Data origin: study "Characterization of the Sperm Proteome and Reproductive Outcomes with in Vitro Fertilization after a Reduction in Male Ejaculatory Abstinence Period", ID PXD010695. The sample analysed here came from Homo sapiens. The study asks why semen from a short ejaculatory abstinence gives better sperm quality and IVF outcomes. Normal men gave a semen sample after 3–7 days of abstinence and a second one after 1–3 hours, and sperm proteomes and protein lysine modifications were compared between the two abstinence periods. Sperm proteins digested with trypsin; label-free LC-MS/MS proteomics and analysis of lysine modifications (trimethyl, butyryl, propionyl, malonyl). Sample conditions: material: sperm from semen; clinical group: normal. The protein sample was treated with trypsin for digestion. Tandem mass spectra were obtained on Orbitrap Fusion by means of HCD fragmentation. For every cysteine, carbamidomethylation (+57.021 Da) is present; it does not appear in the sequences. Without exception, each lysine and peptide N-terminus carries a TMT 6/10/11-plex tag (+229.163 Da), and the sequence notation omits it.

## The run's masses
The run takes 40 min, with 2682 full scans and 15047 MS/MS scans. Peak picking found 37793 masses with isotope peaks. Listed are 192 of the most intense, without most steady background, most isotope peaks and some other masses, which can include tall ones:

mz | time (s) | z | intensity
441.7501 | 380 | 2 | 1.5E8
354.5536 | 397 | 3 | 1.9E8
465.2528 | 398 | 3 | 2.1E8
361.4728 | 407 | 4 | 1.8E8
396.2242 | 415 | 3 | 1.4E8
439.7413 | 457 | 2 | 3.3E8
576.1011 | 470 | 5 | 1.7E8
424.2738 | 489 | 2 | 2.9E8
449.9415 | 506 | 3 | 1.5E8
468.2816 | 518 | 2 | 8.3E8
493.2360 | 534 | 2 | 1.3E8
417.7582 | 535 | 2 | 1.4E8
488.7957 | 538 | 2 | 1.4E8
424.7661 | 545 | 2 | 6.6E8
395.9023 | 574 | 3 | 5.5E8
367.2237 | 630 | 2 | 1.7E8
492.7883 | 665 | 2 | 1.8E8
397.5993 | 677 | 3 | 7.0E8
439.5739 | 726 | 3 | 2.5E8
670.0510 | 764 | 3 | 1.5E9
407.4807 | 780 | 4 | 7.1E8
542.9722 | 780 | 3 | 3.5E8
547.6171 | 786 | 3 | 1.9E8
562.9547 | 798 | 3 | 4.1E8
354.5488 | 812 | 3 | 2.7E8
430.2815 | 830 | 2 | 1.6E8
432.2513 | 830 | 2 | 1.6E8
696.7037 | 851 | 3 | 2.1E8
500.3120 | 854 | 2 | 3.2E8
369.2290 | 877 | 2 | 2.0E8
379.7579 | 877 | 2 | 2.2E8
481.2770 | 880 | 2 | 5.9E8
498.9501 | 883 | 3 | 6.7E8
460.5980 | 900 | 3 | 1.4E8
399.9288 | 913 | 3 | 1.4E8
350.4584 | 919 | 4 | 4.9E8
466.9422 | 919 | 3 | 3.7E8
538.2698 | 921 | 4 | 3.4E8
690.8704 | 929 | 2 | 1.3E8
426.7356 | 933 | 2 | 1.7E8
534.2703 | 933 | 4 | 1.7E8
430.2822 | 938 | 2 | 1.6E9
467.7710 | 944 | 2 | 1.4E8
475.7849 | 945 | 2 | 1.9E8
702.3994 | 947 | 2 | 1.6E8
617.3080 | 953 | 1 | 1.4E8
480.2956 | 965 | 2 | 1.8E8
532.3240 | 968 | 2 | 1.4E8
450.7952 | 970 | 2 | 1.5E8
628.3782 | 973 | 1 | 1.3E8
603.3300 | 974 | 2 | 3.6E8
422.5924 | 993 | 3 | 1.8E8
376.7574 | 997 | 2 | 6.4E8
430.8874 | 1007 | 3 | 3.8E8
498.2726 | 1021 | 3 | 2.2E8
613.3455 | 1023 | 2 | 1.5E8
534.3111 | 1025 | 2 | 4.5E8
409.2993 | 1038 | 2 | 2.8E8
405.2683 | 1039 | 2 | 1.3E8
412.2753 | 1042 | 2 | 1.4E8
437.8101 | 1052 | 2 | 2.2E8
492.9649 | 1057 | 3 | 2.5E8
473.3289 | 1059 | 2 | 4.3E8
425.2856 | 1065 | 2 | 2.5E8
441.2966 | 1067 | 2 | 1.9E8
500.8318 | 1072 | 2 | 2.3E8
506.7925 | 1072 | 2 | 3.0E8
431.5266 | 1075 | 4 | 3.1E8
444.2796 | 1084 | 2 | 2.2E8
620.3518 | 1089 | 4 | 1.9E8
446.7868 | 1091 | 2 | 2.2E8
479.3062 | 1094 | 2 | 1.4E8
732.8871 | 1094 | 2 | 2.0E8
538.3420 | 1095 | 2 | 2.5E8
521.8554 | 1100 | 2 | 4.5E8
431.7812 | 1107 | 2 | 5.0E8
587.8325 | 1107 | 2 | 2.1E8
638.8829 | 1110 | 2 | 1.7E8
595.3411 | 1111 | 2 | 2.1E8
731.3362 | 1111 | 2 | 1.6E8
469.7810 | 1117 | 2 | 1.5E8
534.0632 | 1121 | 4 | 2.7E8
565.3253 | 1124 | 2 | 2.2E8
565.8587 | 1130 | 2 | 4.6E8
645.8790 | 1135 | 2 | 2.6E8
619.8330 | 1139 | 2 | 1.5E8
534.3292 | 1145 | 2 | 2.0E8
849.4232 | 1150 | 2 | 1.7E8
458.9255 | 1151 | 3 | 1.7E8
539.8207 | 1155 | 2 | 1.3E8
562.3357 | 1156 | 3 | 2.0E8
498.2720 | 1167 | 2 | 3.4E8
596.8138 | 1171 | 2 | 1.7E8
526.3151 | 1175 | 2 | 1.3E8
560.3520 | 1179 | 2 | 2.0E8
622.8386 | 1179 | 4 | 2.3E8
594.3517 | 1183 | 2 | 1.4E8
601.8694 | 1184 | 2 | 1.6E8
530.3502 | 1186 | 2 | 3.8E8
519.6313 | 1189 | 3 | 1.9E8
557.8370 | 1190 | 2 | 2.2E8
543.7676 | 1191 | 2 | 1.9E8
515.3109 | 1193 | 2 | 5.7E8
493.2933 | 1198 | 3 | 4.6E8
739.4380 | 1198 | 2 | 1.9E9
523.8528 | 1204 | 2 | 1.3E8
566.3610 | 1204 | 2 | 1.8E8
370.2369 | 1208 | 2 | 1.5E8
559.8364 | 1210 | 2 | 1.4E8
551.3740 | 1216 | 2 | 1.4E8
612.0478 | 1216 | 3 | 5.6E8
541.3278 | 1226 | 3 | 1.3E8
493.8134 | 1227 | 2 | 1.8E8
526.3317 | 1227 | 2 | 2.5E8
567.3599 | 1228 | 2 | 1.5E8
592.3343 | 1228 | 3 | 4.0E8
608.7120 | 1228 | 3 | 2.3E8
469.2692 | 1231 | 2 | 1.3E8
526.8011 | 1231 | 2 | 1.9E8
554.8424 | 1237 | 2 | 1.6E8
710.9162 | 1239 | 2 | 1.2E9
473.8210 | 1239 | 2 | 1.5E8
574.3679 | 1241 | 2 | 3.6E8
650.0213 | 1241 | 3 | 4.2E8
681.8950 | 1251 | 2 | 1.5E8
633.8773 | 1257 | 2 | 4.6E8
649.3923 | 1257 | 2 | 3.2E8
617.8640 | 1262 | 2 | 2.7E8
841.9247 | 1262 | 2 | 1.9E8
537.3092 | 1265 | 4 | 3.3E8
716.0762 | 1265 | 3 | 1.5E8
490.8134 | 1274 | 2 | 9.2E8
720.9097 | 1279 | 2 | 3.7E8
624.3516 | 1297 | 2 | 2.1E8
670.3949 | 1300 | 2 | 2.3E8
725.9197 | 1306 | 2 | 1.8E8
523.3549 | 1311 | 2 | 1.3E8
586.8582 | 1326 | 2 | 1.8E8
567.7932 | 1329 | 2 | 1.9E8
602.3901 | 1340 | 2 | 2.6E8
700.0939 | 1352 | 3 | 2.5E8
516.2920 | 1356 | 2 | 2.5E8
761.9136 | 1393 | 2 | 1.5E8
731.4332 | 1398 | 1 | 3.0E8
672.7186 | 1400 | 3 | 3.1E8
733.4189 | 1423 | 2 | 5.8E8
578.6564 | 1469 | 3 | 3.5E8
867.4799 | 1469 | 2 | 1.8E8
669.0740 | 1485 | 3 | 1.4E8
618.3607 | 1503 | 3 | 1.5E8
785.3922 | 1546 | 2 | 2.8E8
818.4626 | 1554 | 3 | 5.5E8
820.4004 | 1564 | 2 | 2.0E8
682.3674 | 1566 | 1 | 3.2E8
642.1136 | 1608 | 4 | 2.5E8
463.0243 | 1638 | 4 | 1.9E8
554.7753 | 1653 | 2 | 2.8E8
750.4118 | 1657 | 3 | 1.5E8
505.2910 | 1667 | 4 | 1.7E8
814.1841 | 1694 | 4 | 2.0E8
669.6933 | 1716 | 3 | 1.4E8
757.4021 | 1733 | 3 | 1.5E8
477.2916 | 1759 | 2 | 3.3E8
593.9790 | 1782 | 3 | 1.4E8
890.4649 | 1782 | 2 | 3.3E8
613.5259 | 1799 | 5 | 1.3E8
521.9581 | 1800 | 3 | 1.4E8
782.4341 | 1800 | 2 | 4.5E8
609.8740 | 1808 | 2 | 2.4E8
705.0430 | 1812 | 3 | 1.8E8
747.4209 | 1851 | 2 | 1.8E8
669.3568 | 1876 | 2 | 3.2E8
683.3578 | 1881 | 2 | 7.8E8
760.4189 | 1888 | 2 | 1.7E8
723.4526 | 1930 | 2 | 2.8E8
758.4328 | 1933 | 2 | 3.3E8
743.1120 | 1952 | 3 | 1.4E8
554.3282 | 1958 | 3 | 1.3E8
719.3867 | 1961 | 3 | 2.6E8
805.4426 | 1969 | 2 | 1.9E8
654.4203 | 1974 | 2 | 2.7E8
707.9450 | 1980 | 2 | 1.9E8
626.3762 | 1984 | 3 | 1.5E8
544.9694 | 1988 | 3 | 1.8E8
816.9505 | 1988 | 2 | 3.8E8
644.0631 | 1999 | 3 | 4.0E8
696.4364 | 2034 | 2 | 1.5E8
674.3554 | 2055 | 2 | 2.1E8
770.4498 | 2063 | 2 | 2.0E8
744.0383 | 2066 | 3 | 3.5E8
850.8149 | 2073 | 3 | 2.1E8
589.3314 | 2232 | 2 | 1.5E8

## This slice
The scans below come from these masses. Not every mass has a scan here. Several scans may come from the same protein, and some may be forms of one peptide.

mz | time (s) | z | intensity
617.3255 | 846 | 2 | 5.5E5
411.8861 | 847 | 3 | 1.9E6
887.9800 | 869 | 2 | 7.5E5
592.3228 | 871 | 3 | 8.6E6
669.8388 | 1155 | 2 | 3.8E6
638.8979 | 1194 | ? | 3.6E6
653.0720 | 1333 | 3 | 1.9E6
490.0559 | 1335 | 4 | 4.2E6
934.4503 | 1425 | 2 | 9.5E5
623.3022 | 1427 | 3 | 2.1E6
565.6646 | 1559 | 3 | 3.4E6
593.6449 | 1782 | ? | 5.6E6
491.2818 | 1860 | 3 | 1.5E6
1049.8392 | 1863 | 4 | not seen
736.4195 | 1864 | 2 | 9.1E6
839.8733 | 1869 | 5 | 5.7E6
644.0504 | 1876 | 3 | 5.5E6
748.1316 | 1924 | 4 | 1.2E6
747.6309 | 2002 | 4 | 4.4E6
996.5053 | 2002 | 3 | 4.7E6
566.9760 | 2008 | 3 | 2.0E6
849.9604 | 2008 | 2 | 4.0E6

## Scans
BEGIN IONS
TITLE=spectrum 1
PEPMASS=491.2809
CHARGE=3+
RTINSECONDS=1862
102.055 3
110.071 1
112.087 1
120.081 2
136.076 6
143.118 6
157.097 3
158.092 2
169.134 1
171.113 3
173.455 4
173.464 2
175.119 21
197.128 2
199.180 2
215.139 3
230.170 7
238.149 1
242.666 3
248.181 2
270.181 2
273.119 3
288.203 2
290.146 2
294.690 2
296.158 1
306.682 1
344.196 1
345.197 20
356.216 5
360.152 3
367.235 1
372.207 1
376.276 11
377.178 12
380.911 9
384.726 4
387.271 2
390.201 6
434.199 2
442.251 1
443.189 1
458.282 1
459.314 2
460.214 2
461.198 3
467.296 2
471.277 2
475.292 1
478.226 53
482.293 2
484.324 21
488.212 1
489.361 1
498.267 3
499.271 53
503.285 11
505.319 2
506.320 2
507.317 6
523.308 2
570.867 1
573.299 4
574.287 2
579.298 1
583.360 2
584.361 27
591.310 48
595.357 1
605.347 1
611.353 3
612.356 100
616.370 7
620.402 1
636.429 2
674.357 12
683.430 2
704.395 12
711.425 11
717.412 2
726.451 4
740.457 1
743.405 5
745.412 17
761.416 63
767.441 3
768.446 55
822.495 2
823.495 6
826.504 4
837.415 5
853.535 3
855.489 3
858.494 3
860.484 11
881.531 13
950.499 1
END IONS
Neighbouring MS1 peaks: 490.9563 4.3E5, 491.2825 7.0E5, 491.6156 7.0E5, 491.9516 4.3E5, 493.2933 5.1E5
Best hit: DPGIVGLLTSDR (almost certain, 99%)
From: Isoform 2 of N-acetylglucosamine-6-phosphate deacetylase (AMDHD2, Q9Y303-2) (or a close relative)
Fragment annotation:
y(1): 175.119
y(2): 290.146
y(3): 377.178
y(4): 478.226
y(5): 591.310
y(5)^2: 296.158
y(6): 704.395
y(7): 761.416
y(8): 860.484
b(1): 345.197
b(2): 442.251
b(3): 499.271
b(4): 612.356
b(5): 711.425
b(6): 768.446
b(7): 881.531
y(1)-NH3: 158.092
y(2)-NH3: 273.119
y(3)-NH3: 360.152
y(4)-H2O: 460.214
y(4)-NH3: 461.198
y(5)-H2O: 573.299
y(5)-NH3: 574.287
y(7)-H2O: 743.405
y(7)-H2O^2: 372.207
a(3): 471.277
a(4): 584.361
a(5): 683.430
a(7): 853.535
GI-CO internal: 143.118
VG internal: 157.097
GI internal: 171.113
LT-H2O internal: 197.128
LT internal: 215.139
GIV internal: 270.181
PGIV internal: 367.235
imm. R-NH3: 112.087
intact tag: 230.170

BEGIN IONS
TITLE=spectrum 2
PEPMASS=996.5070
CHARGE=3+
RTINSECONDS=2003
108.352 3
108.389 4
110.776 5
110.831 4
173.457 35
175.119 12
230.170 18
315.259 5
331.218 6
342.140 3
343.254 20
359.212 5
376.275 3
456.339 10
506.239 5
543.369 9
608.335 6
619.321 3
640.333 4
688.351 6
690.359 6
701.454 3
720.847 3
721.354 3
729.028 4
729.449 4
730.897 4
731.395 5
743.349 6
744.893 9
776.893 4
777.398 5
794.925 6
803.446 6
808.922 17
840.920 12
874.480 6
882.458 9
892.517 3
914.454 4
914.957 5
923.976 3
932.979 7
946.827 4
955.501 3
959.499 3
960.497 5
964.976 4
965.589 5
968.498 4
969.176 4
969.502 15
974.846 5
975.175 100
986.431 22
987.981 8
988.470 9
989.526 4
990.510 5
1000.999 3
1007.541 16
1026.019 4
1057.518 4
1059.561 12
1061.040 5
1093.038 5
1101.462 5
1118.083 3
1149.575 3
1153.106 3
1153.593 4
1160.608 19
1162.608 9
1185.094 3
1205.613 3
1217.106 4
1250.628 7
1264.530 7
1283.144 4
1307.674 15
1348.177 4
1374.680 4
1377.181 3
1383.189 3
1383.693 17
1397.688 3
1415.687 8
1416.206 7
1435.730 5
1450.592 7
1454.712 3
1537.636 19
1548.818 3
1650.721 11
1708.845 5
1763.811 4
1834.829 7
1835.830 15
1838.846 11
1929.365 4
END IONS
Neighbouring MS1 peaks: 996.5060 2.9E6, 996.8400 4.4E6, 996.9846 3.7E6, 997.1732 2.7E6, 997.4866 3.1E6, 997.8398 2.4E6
Best hit: EGM(+15.99)TKEECLQFTANALALAMER (almost certain, 99%)
From: Proteasome subunit beta type-6 (PSMB6, P28072)
Fragment annotation:
y(1): 175.119
y(4): 506.239
y(5): 619.321
y(6): 690.359
y(7): 803.446
y(8): 874.480
y(10): 1059.561
y(11): 1160.608
y(12): 1307.674
y(13): 1435.730
y(14): 1548.818
y(15): 1708.845
y(18)^2: 1162.608
b(1): 359.212
b(7)^2: 640.333
b(9)^2: 776.893
b(10)^2: 840.920
b(11)^2: 914.454
b(12)^2: 964.976
b(14)^2: 1057.518
b(15)^2: 1093.038
b(16)^2: 1149.575
b(17)^2: 1185.094
y(18)-H2O^2: 1153.593
a(1): 331.218
parent-CH4SO^3: 975.175
parent-H2O^3: 990.510
intact tag: 230.170
b(9)^2 M+1: 777.398
b(11)^2 M+1: 914.957
Another precursor seems to contribute: LISWYDNEFGYSNR, charge 2, m/z 996.99; its peaks: b(2) 456.339, b(3) 543.369, b(4) 729.449, y(6) 743.349, b(5) 892.517, y(8) 986.431, b(6) 1007.541, y(9) 1101.462, b(8) 1250.628, b(9) 1397.688, y(11) 1450.592, b(10) 1454.712, y(12) 1537.636, y(13) 1650.721

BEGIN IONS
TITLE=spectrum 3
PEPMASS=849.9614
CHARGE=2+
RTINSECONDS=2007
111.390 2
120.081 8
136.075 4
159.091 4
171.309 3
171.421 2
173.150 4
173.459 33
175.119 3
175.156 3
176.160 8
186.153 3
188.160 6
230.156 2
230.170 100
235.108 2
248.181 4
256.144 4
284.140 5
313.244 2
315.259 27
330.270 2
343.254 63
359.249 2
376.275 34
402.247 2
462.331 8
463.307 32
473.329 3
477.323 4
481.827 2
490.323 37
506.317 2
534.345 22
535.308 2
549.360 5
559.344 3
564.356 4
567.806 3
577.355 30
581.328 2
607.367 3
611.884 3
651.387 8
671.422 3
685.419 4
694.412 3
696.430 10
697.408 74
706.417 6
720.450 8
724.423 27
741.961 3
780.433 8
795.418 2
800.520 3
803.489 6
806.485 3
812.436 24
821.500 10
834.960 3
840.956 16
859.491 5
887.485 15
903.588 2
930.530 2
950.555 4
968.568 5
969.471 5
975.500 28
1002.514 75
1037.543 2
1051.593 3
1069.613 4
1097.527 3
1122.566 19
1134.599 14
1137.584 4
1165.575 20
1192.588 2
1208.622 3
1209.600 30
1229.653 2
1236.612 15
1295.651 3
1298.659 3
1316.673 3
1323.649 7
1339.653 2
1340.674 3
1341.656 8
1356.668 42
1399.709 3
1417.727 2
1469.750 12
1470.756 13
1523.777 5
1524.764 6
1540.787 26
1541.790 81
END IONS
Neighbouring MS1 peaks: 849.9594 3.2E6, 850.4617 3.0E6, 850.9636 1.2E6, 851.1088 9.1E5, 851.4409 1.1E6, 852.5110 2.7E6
Best hit: LFSFYDYASK (almost certain, 99%)
From: BRISC complex subunit Abraxas 2 (ABRAXAS2, Q15018)
Fragment annotation:
y(1): 376.275
y(2): 463.307
y(3): 534.345
y(4): 697.408
y(5): 812.436
y(6): 975.500
y(7): 1122.566
y(8): 1209.600
y(9): 1356.668
b(1): 343.254
b(2): 490.323
b(3): 577.355
b(4): 724.423
b(5): 887.485
b(6): 1002.514
b(7): 1165.575
b(8): 1236.612
b(9): 1323.649
y(1)-NH3: 359.249
y(9)-NH3: 1339.653
b(3)-H2O: 559.344
b(4)-H2O: 706.417
a(1): 315.259
a(2): 462.331
a(3): 549.360
a(4): 696.430
a(5): 859.491
a(7): 1137.584
a(8): 1208.622
a(9): 1295.651
parent-H2O^2: 840.956
FS internal: 235.108
imm. F: 120.081
imm. Y: 136.075
intact tag: 230.170

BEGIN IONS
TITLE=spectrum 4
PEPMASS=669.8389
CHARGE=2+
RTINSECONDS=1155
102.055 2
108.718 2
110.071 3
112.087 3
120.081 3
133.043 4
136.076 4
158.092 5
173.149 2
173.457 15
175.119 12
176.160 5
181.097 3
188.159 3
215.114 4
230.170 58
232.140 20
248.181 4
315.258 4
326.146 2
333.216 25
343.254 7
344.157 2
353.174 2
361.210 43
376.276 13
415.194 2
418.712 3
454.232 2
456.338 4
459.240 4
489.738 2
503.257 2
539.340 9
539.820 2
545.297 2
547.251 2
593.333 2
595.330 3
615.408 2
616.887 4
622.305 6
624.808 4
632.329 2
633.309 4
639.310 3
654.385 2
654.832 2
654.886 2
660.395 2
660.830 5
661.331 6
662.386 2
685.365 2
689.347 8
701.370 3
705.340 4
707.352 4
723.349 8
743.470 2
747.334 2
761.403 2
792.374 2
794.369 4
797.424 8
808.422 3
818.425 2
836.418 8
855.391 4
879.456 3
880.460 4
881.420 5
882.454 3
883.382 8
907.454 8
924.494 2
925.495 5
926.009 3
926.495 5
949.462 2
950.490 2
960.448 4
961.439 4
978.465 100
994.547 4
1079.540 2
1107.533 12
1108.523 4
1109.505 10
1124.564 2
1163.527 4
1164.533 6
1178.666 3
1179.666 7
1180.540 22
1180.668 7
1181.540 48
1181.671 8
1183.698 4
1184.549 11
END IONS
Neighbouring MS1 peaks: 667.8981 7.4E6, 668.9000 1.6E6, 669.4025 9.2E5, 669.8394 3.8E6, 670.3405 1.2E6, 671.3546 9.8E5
Best hit: MPSSGFAAEGR (almost certain, 99%)
From: BRISC complex subunit Abraxas 2 (ABRAXAS2, Q15018)
Fragment annotation:
y(1): 175.119
y(2): 232.140
y(5): 503.257
y(7): 707.352
y(9): 881.420
y(10): 978.465
y(10)^2: 489.738
b(1): 361.210
b(3): 545.297
b(4): 632.329
b(5): 689.347
b(6): 836.418
b(7): 907.454
b(9): 1107.533
y(1)-NH3: 158.092
y(2)-NH3: 215.114
y(3)-NH3: 344.157
y(4)-NH3: 415.194
y(10)-H2O: 960.448
y(10)-NH3: 961.439
a(1): 333.216
a(6): 808.422
a(7): 879.456
a(9): 1079.540
parent-H2O^2: 660.830
parent-NH3^2: 661.331
PSSGFA internal: 547.251
imm. E: 102.055
imm. R-NH3: 112.087
imm. F: 120.081
intact tag: 230.170

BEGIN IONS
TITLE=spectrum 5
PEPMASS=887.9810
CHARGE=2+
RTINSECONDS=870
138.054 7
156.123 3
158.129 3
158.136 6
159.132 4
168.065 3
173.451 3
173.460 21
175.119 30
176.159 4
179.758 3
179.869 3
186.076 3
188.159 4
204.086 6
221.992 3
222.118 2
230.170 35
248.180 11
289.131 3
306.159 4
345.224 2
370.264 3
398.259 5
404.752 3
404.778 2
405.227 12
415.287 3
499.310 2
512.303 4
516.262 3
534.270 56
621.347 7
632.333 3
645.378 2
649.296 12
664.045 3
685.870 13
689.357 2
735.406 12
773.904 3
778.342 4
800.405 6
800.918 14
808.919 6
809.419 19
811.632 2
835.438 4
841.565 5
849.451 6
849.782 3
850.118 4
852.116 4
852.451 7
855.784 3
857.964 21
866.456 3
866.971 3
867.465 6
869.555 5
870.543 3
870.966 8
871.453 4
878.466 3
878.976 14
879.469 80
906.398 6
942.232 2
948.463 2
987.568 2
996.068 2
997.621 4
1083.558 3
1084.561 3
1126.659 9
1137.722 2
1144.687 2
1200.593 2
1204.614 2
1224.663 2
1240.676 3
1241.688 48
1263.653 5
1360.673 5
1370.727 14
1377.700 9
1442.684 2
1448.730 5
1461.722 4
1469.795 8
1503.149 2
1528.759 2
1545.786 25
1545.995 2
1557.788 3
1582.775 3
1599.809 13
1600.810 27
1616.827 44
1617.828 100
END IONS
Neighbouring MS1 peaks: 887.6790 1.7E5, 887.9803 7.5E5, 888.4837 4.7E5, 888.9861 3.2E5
Best hit: PANKQEDEVMR (almost certain, 99%)
From: Actin-related protein 2/3 complex subunit 3 (ARPC3, O15145)
Fragment annotation:
y(1): 175.119
y(2): 306.159
y(3): 405.227
y(4): 534.270
y(5): 649.296
y(6): 778.342
y(7): 906.398
y(8): 1263.653
y(8)^2: 632.333
y(9): 1377.700
y(9)^2: 689.357
y(10): 1448.730
b(2): 398.259
b(3): 512.303
b(4): 869.555
b(5): 997.621
b(5)^2: 499.310
b(6): 1126.659
b(7): 1241.688
b(7)^2: 621.347
b(8): 1370.727
b(8)^2: 685.870
b(9): 1469.795
b(9)^2: 735.406
b(10)^2: 800.918
y(2)-NH3: 289.131
y(4)-H2O: 516.262
y(9)-NH3: 1360.673
b(7)-NH3: 1224.663
a(2): 370.264
a(4): 841.565
parent-H2O^2: 878.976
parent-NH3^2: 879.469
intact tag: 230.170

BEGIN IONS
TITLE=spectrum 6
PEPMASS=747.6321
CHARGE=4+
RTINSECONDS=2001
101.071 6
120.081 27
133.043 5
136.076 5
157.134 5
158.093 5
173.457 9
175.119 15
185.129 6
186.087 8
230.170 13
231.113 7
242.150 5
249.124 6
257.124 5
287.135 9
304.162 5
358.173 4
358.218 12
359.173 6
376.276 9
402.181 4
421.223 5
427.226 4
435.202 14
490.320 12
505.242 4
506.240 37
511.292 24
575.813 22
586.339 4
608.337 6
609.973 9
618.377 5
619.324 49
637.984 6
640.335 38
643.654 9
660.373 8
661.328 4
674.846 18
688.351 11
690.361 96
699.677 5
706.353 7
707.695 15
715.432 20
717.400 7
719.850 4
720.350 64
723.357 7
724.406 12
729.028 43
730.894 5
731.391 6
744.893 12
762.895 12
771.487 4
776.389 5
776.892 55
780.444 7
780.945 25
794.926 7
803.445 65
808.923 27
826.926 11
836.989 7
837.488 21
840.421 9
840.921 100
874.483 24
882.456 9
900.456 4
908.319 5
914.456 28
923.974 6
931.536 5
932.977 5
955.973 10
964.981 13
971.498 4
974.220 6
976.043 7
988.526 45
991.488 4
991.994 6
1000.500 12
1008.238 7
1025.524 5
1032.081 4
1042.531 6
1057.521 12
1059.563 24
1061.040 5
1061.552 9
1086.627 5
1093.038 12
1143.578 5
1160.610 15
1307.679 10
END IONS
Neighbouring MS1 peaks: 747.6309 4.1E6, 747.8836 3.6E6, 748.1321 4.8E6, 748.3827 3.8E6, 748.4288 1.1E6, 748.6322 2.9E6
The same neutral mass as scan 2, at another charge and at about the same time. Shared peaks include that scan's y(4), y(5), y(6), y(7), y(8), y(10), y(11) and y(12).
Best hit: EGM(+15.99)TKEECLQFTANALALAMER (almost certain, 99%)
From: Proteasome subunit beta type-6 (PSMB6, P28072)
Fragment annotation:
y(1): 175.119
y(2): 304.162
y(3): 435.202
y(4): 506.240
y(5): 619.324
y(6): 690.361
y(7): 803.445
y(8): 874.483
y(9): 988.526
y(10): 1059.563
y(11): 1160.610
y(12): 1307.679
b(5)^2: 511.292
b(6)^2: 575.813
b(7)^2: 640.335
b(8)^2: 720.350
b(9)^2: 776.892
b(10)^2: 840.921
b(11)^2: 914.456
b(12)^2: 964.981
b(13)^2: 1000.500
b(14)^2: 1057.521
b(15)^2: 1093.038
y(1)-NH3: 158.093
y(2)-NH3: 287.135
y(9)-NH3: 971.498
y(10)-NH3: 1042.531
y(11)-NH3: 1143.578
b(6)-CH4SO: 1086.627
b(12)-H2O^2: 955.973
b(13)-H2O^2: 991.488
b(13)-NH3^2: 991.994
AL-CO internal: 157.134
AL internal: 185.129
AN internal: 186.087
FT-H2O internal: 231.113
LQ internal: 242.150
FT internal: 249.124
ANA internal: 257.124
TANA internal: 358.173
CLQ internal: 402.181
TKEE internal: 717.400
imm. Q: 101.071
imm. F: 120.081
imm. C(cam): 133.043
intact tag: 230.170

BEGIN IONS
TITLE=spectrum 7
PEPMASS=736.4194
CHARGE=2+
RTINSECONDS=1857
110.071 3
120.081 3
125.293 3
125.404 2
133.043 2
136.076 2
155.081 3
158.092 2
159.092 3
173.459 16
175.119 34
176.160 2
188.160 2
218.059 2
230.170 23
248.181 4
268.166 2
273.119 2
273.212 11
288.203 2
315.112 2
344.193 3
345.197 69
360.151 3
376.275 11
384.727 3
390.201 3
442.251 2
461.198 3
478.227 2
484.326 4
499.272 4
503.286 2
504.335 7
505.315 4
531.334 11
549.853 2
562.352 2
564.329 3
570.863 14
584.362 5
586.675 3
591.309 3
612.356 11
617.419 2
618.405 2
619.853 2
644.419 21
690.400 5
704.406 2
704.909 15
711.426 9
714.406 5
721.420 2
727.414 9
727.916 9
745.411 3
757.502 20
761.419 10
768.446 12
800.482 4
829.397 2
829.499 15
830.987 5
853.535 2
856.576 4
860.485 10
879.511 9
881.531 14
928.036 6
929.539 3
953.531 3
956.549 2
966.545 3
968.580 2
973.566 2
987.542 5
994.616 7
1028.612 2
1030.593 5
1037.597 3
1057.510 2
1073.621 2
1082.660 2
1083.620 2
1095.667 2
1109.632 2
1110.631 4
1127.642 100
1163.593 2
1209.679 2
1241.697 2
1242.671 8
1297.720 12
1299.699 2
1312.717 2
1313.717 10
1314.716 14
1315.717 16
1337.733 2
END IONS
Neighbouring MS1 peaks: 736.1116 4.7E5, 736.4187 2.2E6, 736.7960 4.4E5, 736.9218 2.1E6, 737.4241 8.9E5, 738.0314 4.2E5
Same neutral mass as scan 1, in a different charge state and at about the same time. Shared peaks include scan 1's b(5), b(6), b(7), y(1), y(4), y(5), y(7) and y(8).
Best hit: DPGIVGLLTSDR (almost certain, 99%)
From: Isoform 2 of N-acetylglucosamine-6-phosphate deacetylase (AMDHD2, Q9Y303-2) (or a close relative)
Fragment annotation:
y(1): 175.119
y(4): 478.227
y(5): 591.309
y(7): 761.419
y(8): 860.485
y(9): 973.566
y(10): 1030.593
y(11): 1127.642
y(11)^2: 564.329
b(1): 345.197
b(2): 442.251
b(3): 499.272
b(4): 612.356
b(5): 711.426
b(6): 768.446
b(7): 881.531
b(8): 994.616
b(9): 1095.667
b(11): 1297.720
y(1)-NH3: 158.092
y(2)-NH3: 273.119
y(3)-NH3: 360.151
y(4)-NH3: 461.198
y(9)-NH3: 956.549
y(11)-H2O: 1109.632
a(4): 584.362
a(7): 853.535
parent-H2O^2: 727.414
parent-NH3^2: 727.916
PG internal: 155.081
PGI internal: 268.166
intact tag: 230.170

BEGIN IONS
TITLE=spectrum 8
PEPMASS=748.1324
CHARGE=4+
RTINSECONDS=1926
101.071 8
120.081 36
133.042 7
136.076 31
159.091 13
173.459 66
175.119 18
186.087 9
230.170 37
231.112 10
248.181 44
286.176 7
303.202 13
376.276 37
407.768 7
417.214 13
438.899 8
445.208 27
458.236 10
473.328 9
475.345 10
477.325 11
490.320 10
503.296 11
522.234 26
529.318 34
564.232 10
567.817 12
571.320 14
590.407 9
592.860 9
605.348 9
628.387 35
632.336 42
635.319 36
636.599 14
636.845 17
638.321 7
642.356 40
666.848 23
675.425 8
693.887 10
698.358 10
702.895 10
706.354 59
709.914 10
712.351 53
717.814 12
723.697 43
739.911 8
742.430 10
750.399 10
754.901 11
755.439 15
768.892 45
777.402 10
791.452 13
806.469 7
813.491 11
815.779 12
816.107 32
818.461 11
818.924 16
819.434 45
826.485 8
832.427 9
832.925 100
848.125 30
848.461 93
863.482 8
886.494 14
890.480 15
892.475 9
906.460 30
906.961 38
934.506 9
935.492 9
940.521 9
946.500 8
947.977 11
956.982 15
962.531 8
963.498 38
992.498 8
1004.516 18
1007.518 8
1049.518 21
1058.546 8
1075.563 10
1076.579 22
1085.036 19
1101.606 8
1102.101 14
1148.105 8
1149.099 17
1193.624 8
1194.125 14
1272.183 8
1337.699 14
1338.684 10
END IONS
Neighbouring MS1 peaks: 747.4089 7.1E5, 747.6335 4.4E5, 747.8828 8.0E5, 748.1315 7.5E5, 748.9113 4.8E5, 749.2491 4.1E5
Best hit: EGMTKEECLQFTANALALAM(+15.99)ER at M+2 (almost certain, 99%)
From: Proteasome subunit beta type-6 (PSMB6, P28072)
Fragment annotation:
y(1): 175.119
y(4): 522.234
y(5): 635.319
y(6): 706.354
y(7): 819.434
y(8): 890.480
y(9): 1004.516
y(10): 1075.563
b(5)^2: 503.296
b(6)^2: 567.817
b(7)^2: 632.336
b(8)^2: 712.351
b(9)^2: 768.892
b(10)^2: 832.925
b(11)^2: 906.460
b(12)^2: 956.982
b(13)^2: 992.498
b(14)^2: 1049.518
b(15)^2: 1085.036
y(4)-CH4SO: 458.236
y(5)-CH4SO: 571.320
y(6)-CH4SO: 642.356
y(7)-CH4SO: 755.439
y(9)-CH4SO: 940.521
y(10)-NH3: 1058.546
b(12)-H2O^2: 947.977
imm. Q: 101.071
imm. F: 120.081
imm. C(cam): 133.042
intact tag: 230.170
b(11)^2 M+1: 906.961

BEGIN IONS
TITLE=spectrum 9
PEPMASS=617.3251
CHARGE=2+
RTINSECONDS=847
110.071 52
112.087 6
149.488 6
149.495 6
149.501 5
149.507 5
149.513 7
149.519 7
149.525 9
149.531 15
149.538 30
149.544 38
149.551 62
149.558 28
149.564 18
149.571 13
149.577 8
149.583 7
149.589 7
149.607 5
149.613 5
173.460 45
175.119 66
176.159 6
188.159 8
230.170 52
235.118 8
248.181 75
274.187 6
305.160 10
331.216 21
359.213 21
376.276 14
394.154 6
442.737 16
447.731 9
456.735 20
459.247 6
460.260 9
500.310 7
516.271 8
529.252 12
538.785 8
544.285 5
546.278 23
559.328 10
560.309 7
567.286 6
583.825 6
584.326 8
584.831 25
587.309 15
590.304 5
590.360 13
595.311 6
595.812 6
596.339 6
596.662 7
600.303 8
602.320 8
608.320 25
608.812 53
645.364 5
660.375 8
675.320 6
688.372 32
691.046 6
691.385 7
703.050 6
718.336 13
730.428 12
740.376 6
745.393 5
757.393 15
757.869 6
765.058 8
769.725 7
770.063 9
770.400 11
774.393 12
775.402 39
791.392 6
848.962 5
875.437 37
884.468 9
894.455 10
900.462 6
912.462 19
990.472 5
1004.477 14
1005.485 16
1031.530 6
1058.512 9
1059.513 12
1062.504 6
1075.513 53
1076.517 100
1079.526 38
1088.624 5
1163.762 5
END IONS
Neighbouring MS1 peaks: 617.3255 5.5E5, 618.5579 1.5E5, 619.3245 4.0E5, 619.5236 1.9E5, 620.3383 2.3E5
Best hit: ETVESHFR (almost certain, 99%)
From: Mechanosensitive cation channel TMEM63A (TMEM63A, O94886)
Fragment annotation:
y(1): 175.119
y(3): 459.247
y(4): 546.278
y(5): 675.320
y(6): 774.393
y(7): 875.437
b(1): 359.213
b(2): 460.260
b(3): 559.328
b(4): 688.372
b(5): 775.402
b(6): 912.462
b(6)^2: 456.735
y(2)-NH3: 305.160
y(4)-NH3: 529.252
b(5)-H2O: 757.393
b(6)-H2O: 894.455
b(6)-H2O^2: 447.731
a(1): 331.216
a(4): 660.375
a(6): 884.468
parent-H2O^2: 608.320
parent-NH3^2: 608.812
imm. H: 110.071
imm. R-NH3: 112.087
intact tag: 230.170

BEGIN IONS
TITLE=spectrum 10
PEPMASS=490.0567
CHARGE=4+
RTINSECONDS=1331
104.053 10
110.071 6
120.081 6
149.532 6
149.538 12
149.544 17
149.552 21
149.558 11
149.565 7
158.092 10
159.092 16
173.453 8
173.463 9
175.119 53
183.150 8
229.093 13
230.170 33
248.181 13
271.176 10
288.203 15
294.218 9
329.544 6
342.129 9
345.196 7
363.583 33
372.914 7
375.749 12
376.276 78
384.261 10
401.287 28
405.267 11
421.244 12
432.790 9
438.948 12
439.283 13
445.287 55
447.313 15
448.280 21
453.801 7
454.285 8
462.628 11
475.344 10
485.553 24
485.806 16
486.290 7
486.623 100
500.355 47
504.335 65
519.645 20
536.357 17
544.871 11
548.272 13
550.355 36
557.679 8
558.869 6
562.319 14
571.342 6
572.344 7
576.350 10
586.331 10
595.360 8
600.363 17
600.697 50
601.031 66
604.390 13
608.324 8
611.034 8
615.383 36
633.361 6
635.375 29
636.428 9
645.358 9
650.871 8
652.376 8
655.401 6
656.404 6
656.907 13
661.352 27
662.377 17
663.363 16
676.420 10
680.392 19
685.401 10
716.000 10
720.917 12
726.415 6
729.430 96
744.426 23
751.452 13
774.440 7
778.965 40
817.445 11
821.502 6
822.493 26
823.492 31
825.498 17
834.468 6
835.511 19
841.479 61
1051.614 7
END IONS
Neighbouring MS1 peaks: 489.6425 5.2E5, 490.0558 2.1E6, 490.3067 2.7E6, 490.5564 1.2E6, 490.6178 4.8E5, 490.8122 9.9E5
Best hit: KYRPIPEDVLLR (almost certain, 99%)
From: Dynein regulatory complex protein 8 (EFCAB2, Q5VUJ9)
Fragment annotation:
y(1): 175.119
y(2): 288.203
y(3): 401.287
y(4): 500.355
y(5): 615.383
y(6): 744.426
y(7): 841.479
y(7)^2: 421.244
y(9): 1051.614
b(1)^2: 294.218
b(2)^2: 375.749
b(3)^2: 453.801
b(5)^2: 558.869
b(5)^3: 372.914
b(6)^3: 405.267
b(7)^3: 448.280
b(8)^2: 729.430
b(8)^3: 486.623
b(9)^2: 778.965
b(9)^3: 519.645
b(10)^2: 835.511
y(1)-NH3: 158.092
y(2)-NH3: 271.176
y(3)-NH3: 384.261
y(6)-H2O: 726.415
y(10)-H2O^2: 595.360
b(3)-NH3^2: 445.287
b(5)-NH3^2: 550.355
b(8)-NH3^2: 720.917
parent-H2O^4: 485.553
PED internal: 342.129
intact tag: 230.170
parent-H2O^4 M+1: 485.806

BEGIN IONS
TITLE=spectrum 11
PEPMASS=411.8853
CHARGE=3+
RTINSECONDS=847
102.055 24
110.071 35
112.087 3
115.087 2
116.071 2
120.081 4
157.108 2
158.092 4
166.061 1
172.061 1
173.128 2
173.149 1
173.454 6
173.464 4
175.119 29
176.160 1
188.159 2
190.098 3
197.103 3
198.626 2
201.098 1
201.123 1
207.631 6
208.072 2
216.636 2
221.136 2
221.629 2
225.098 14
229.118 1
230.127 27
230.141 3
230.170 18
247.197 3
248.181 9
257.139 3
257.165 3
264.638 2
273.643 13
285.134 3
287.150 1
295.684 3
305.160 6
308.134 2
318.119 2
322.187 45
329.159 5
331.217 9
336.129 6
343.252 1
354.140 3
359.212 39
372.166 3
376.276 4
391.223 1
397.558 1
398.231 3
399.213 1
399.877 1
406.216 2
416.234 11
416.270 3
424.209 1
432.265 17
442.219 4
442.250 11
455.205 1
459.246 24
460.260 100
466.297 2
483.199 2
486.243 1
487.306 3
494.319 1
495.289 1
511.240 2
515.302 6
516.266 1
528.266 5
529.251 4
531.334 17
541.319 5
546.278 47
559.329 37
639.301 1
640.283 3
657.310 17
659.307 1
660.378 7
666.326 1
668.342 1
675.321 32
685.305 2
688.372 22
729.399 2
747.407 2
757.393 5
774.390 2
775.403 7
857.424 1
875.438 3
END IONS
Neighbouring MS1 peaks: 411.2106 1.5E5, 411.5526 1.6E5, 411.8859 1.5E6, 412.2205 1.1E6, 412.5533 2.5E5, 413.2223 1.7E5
Same neutral mass as scan 9, in a different charge state and at about the same time. Recurring here: scan 9's b(4), b(5), y(1), y(3), y(4), y(5), y(6) and y(7).
Best hit: ETVESHFR (almost certain, 99%)
From: Mechanosensitive cation channel TMEM63A (TMEM63A, O94886)
Fragment annotation:
y(1): 175.119
y(2): 322.187
y(3): 459.246
y(3)^2: 230.127
y(4): 546.278
y(4)^2: 273.643
y(5): 675.321
y(6): 774.390
y(7): 875.438
b(1): 359.212
b(2): 460.260
b(3): 559.329
b(4): 688.372
b(5): 775.403
y(1)-H2O: 157.108
y(1)-NH3: 158.092
y(2)-NH3: 305.160
y(3)-NH3: 442.219
y(4)-H2O: 528.266
y(4)-NH3: 529.251
y(4)-H2O^2: 264.638
y(5)-H2O: 657.310
y(5)-H2O^2: 329.159
y(7)-H2O: 857.424
b(2)-H2O: 442.250
b(3)-H2O: 541.319
b(5)-H2O: 757.393
a(1): 331.217
a(2): 432.265
a(3): 531.334
a(4): 660.378
a(5): 747.407
TV-CO internal: 173.128
SH-CO internal: 197.103
TV internal: 201.123
SH internal: 225.098
VE internal: 229.118
HF-CO internal: 257.139
HF internal: 285.134
ESH-H2O internal: 336.129
ESH internal: 354.140
SHF internal: 372.166
imm. E: 102.055
imm. H: 110.071
imm. R-NH3: 112.087
imm. F: 120.081
intact tag: 230.170

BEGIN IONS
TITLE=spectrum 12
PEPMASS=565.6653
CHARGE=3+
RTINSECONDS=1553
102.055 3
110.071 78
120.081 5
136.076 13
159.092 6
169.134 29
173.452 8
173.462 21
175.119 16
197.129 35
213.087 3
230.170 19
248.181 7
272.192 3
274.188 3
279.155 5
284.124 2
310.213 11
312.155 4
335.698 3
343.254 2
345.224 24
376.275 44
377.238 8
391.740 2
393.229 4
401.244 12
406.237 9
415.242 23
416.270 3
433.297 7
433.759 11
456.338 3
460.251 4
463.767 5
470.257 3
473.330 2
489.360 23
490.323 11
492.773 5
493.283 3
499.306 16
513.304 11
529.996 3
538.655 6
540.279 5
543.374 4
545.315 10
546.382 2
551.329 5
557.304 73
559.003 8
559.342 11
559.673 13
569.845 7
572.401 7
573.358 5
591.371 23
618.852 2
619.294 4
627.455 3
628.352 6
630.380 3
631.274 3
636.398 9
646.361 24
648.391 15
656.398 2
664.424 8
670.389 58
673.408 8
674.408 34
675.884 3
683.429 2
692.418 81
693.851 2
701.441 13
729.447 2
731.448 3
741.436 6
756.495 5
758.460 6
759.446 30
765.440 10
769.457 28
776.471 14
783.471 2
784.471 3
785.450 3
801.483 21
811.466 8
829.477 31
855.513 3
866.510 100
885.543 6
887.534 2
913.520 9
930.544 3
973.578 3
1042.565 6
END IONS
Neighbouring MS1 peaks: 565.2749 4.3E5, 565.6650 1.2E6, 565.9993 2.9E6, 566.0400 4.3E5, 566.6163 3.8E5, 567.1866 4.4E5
Best hit: FLTTHPVLPDVAR (almost certain, 99%)
From: Uncharacterized protein C2orf81 (C2orf81, A6NN90)
Fragment annotation:
y(1): 175.119
y(3): 345.224
y(4): 460.251
y(5): 557.304
y(5)^2: 279.155
y(6): 670.389
y(6)^2: 335.698
y(7): 769.457
y(8): 866.510
y(8)^2: 433.759
b(1): 377.238
b(2): 490.323
b(3): 591.371
b(4): 692.418
b(5): 829.477
b(5)^2: 415.242
b(6)^2: 463.767
b(7)^2: 513.304
b(8)^2: 569.845
b(10)^2: 675.884
y(5)-NH3: 540.279
y(9)-H2O^2: 493.283
b(3)-H2O: 573.358
b(4)-H2O: 674.408
b(5)-H2O: 811.466
b(5)-H2O^2: 406.237
a(4): 664.424
a(5): 801.483
PV-CO internal: 169.134
PV internal: 197.129
PD internal: 213.087
PVL internal: 310.213
PDV internal: 312.155
imm. H: 110.071
imm. F: 120.081
intact tag: 230.170

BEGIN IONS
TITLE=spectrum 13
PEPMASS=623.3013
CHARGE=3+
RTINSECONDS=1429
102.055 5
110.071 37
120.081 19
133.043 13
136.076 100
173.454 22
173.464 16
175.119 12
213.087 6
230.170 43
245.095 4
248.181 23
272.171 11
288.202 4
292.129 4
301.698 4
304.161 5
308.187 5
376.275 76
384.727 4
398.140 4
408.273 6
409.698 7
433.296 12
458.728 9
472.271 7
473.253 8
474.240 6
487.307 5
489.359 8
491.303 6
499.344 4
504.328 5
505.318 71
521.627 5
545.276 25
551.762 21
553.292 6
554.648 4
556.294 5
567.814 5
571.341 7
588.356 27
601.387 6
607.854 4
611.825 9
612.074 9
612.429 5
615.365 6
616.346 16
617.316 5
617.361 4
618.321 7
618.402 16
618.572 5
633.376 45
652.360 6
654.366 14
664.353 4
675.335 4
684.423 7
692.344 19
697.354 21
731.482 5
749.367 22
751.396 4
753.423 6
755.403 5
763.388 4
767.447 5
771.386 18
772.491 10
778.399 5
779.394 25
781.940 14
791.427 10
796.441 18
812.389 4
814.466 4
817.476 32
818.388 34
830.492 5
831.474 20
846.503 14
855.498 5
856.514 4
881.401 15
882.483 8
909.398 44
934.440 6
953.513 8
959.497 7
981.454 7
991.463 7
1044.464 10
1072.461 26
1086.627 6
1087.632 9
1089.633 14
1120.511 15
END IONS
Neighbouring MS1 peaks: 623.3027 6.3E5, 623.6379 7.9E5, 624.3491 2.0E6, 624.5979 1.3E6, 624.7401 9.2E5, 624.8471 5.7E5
Best hit: DEAFGCYYQEK (almost certain, 99%)
From: Signal transducer and activator of transcription 2 (STAT2, P52630)
Fragment annotation:
y(1): 376.275
y(2): 505.318
y(3): 633.376
y(4): 796.441
y(5): 959.497
b(2): 474.240
b(3): 545.276
b(4): 692.344
b(5): 749.367
b(6): 909.398
b(7): 1072.461
y(2)-H2O: 487.307
y(3)-H2O: 615.365
y(3)-NH3: 616.346
y(3)-H2O^2: 308.187
y(6)-NH3^2: 551.762
a(4): 664.353
a(6): 881.401
a(7): 1044.464
imm. E: 102.055
imm. F: 120.081
imm. C(cam): 133.043
imm. Y: 136.076
intact tag: 230.170
Another precursor seems to contribute: WAEYHADIYDK, charge 3, m/z 623.66; its peaks: y(2) 491.303, y(3) 654.366, y(4) 767.447, b(4) 779.394, y(6) 953.513

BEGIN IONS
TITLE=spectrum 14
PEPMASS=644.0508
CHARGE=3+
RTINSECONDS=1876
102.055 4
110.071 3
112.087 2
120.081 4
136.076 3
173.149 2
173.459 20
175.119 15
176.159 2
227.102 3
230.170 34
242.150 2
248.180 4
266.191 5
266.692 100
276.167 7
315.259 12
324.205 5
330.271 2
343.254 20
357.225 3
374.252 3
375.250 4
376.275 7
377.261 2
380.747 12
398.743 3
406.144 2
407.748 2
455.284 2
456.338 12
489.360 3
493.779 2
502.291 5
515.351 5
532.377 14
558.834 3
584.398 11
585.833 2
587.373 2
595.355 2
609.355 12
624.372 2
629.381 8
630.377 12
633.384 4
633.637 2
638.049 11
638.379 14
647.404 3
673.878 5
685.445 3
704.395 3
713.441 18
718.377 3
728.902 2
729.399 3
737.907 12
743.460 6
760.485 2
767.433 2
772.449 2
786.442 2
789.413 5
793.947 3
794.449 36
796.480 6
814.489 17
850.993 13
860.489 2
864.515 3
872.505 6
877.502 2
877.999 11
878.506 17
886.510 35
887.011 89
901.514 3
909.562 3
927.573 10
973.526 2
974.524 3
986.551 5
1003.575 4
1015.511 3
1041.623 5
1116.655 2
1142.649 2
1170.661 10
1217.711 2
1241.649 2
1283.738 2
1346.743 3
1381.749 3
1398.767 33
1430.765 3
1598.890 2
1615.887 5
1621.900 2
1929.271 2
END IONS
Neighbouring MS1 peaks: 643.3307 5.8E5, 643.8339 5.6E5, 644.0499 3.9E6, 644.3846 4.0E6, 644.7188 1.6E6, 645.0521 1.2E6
Best hit: ILQETLNELDKR (almost certain, 99%)
From: Signal transducer and activator of transcription 2 (STAT2, P52630)
Fragment annotation:
y(1): 175.119
y(2): 532.377
y(2)^2: 266.692
y(3): 647.404
y(3)^2: 324.205
y(4): 760.485
y(4)^2: 380.747
y(6): 1003.575
y(6)^2: 502.291
y(7): 1116.655
y(7)^2: 558.834
y(8): 1217.711
y(8)^2: 609.355
y(9): 1346.743
y(9)^2: 673.878
y(10)^2: 737.907
y(11)^2: 794.449
b(1): 343.254
b(2): 456.338
b(3): 584.398
b(4): 713.441
b(5): 814.489
b(6): 927.573
b(7): 1041.623
b(8): 1170.661
b(9): 1283.738
b(10): 1398.767
y(2)-NH3: 515.351
y(3)-NH3: 630.377
y(4)-NH3: 743.460
y(5)-NH3: 872.505
y(6)-NH3: 986.551
y(6)-NH3^2: 493.779
y(10)-H2O^2: 728.902
y(10)-NH3^2: 729.399
b(5)-H2O: 796.480
b(6)-H2O: 909.562
b(10)-NH3: 1381.749
a(1): 315.259
a(4): 685.445
parent-H2O^3: 638.049
parent-NH3^3: 638.379
LQ internal: 242.150
imm. E: 102.055
imm. R-NH3: 112.087
intact tag: 230.170

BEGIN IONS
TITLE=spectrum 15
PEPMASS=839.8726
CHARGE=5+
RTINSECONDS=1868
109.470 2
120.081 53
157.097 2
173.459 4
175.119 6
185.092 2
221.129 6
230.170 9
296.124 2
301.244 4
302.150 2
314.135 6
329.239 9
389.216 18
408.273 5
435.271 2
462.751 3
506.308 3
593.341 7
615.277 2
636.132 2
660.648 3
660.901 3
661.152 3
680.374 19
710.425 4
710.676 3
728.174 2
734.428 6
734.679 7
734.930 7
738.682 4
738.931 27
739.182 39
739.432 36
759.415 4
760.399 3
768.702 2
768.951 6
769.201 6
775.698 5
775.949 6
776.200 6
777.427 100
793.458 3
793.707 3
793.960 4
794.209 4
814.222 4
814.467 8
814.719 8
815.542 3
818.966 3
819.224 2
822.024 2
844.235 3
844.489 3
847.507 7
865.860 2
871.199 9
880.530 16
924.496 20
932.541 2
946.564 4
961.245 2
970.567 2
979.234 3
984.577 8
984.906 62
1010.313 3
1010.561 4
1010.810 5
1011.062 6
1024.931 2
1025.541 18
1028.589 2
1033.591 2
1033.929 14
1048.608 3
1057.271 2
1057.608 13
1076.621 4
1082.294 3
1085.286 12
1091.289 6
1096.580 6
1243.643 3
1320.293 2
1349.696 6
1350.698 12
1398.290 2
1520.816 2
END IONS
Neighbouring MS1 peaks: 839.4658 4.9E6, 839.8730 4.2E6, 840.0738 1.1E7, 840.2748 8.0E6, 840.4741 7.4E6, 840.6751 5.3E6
Best hit: LKDEVLKETVSQRPGATVPTDFATFPSSAFLR (highly likely, 90%)
From: Dynactin subunit 1 (DCTN1, Q14203)
Fragment annotation:
y(1): 175.119
y(3): 435.271
y(4): 506.308
y(5): 593.341
y(6): 680.374
y(7): 777.427
y(7)^2: 389.216
y(8): 924.496
y(8)^2: 462.751
y(9): 1025.541
y(10): 1096.580
y(11): 1243.643
b(3): 815.542
b(3)^2: 408.273
b(8)^2: 822.024
b(17)^3: 847.507
b(18)^2: 1320.293
b(18)^3: 880.530
b(20)^3: 946.564
b(21)^3: 984.906
b(22)^3: 1033.929
b(23)^3: 1057.608
b(24)^3: 1091.289
y(7)-H2O: 759.415
y(7)-NH3: 760.399
PS-CO internal: 157.097
PS internal: 185.092
PTD-H2O internal: 296.124
PTD internal: 314.135
imm. F: 120.081
intact tag: 230.170

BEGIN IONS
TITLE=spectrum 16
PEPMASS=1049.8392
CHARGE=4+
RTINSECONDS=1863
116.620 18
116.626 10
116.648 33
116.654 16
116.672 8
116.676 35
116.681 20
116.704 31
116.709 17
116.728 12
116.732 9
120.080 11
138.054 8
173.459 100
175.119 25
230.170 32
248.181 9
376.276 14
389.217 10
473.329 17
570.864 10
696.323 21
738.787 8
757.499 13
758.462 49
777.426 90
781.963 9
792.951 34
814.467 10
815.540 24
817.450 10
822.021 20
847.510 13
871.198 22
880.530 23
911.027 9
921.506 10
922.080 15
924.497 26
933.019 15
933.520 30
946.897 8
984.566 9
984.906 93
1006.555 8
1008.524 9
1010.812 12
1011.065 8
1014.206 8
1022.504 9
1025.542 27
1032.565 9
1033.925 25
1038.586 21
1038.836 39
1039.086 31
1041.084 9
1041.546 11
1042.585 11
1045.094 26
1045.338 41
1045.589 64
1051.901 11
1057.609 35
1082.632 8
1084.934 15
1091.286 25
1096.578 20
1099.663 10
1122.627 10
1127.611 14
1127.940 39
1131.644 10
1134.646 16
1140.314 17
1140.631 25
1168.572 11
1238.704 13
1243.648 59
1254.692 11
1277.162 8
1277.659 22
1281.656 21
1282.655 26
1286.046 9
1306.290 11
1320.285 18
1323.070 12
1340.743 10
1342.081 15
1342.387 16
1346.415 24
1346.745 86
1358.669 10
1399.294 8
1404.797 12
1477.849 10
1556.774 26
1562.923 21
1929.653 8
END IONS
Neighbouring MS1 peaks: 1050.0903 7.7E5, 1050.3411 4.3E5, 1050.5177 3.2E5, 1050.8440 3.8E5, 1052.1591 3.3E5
Best hit: LKDEVLKETVSQRPGATVPTDFATFPSSAFLR at M+1 (highly likely, 90%)
From: Dynactin subunit 1 (DCTN1, Q14203)
Fragment annotation:
y(1): 175.119
y(7): 777.426
y(7)^2: 389.217
y(8): 924.497
y(9): 1025.542
y(10): 1096.578
y(11): 1243.648
y(12): 1358.669
y(14): 1556.774
y(24)^2: 1277.162
y(29)^3: 1127.611
b(3): 815.540
b(7)^2: 757.499
b(8)^2: 822.021
b(10)^2: 922.080
b(13)^3: 738.787
b(17)^3: 847.510
b(18)^2: 1320.285
b(18)^3: 880.530
b(21)^3: 984.906
b(22)^3: 1033.925
b(23)^3: 1057.609
b(24)^3: 1091.286
b(25)^3: 1140.314
y(9)-NH3: 1008.524
parent-H2O^4: 1045.094
parent-NH3^4: 1045.338
imm. F: 120.080
intact tag: 230.170
parent-NH3^4 M+1: 1045.589
y(29)^3 M+1: 1127.940
y(24)^2 M+1: 1277.659

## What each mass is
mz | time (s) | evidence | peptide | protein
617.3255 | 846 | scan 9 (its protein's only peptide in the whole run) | ETVESHFR | TMEM63A (rests on one peptide)
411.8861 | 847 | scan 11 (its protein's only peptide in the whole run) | ETVESHFR | TMEM63A (rests on one peptide)
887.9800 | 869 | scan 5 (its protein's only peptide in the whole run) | PANKQEDEVMR | ARPC3 (rests on one peptide)
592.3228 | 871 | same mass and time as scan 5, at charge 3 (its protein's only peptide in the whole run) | PANKQEDEVMR | ARPC3 (rests on one peptide)
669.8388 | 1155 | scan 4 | MPSSGFAAEGR | ABRAXAS2
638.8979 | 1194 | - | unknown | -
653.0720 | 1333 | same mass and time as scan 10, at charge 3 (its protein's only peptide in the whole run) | KYRPIPEDVLLR | EFCAB2 (rests on one peptide)
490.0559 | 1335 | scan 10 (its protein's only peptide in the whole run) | KYRPIPEDVLLR | EFCAB2 (rests on one peptide)
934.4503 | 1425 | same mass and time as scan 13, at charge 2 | DEAFGCYYQEK | STAT2
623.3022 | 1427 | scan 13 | DEAFGCYYQEK | STAT2
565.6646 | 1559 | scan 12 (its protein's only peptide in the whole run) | FLTTHPVLPDVAR | C2orf81 (rests on one peptide)
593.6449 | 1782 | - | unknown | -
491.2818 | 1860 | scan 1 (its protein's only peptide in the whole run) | DPGIVGLLTSDR | AMDHD2 (or a close relative) (rests on one peptide)
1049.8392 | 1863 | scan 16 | LKDEVLKETVSQRPGATVPTDFATFPSSAFLR at M+1 | DCTN1
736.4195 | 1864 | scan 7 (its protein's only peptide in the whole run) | DPGIVGLLTSDR | AMDHD2 (or a close relative) (rests on one peptide)
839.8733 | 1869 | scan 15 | LKDEVLKETVSQRPGATVPTDFATFPSSAFLR | DCTN1
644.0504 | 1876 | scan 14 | ILQETLNELDKR | STAT2
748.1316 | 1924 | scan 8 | EGMTKEECLQFTANALALAM(+15.99)ER at M+2 | PSMB6
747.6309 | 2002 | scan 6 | EGM(+15.99)TKEECLQFTANALALAMER | PSMB6
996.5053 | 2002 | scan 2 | EGM(+15.99)TKEECLQFTANALALAMER | PSMB6
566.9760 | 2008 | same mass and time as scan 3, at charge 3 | LFSFYDYASK | ABRAXAS2
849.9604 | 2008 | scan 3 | LFSFYDYASK | ABRAXAS2

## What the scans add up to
- Scans 3 and 4: 2 peptides of BRISC complex subunit Abraxas 2 (ABRAXAS2, Q15018). These scans cover residues 65-74 and 283-293 of its 415 residues.
- Scans 13 and 14: 2 peptides of Signal transducer and activator of transcription 2 (STAT2, P52630). These scans cover residues 198-209 and 671-681 of its 851 residues.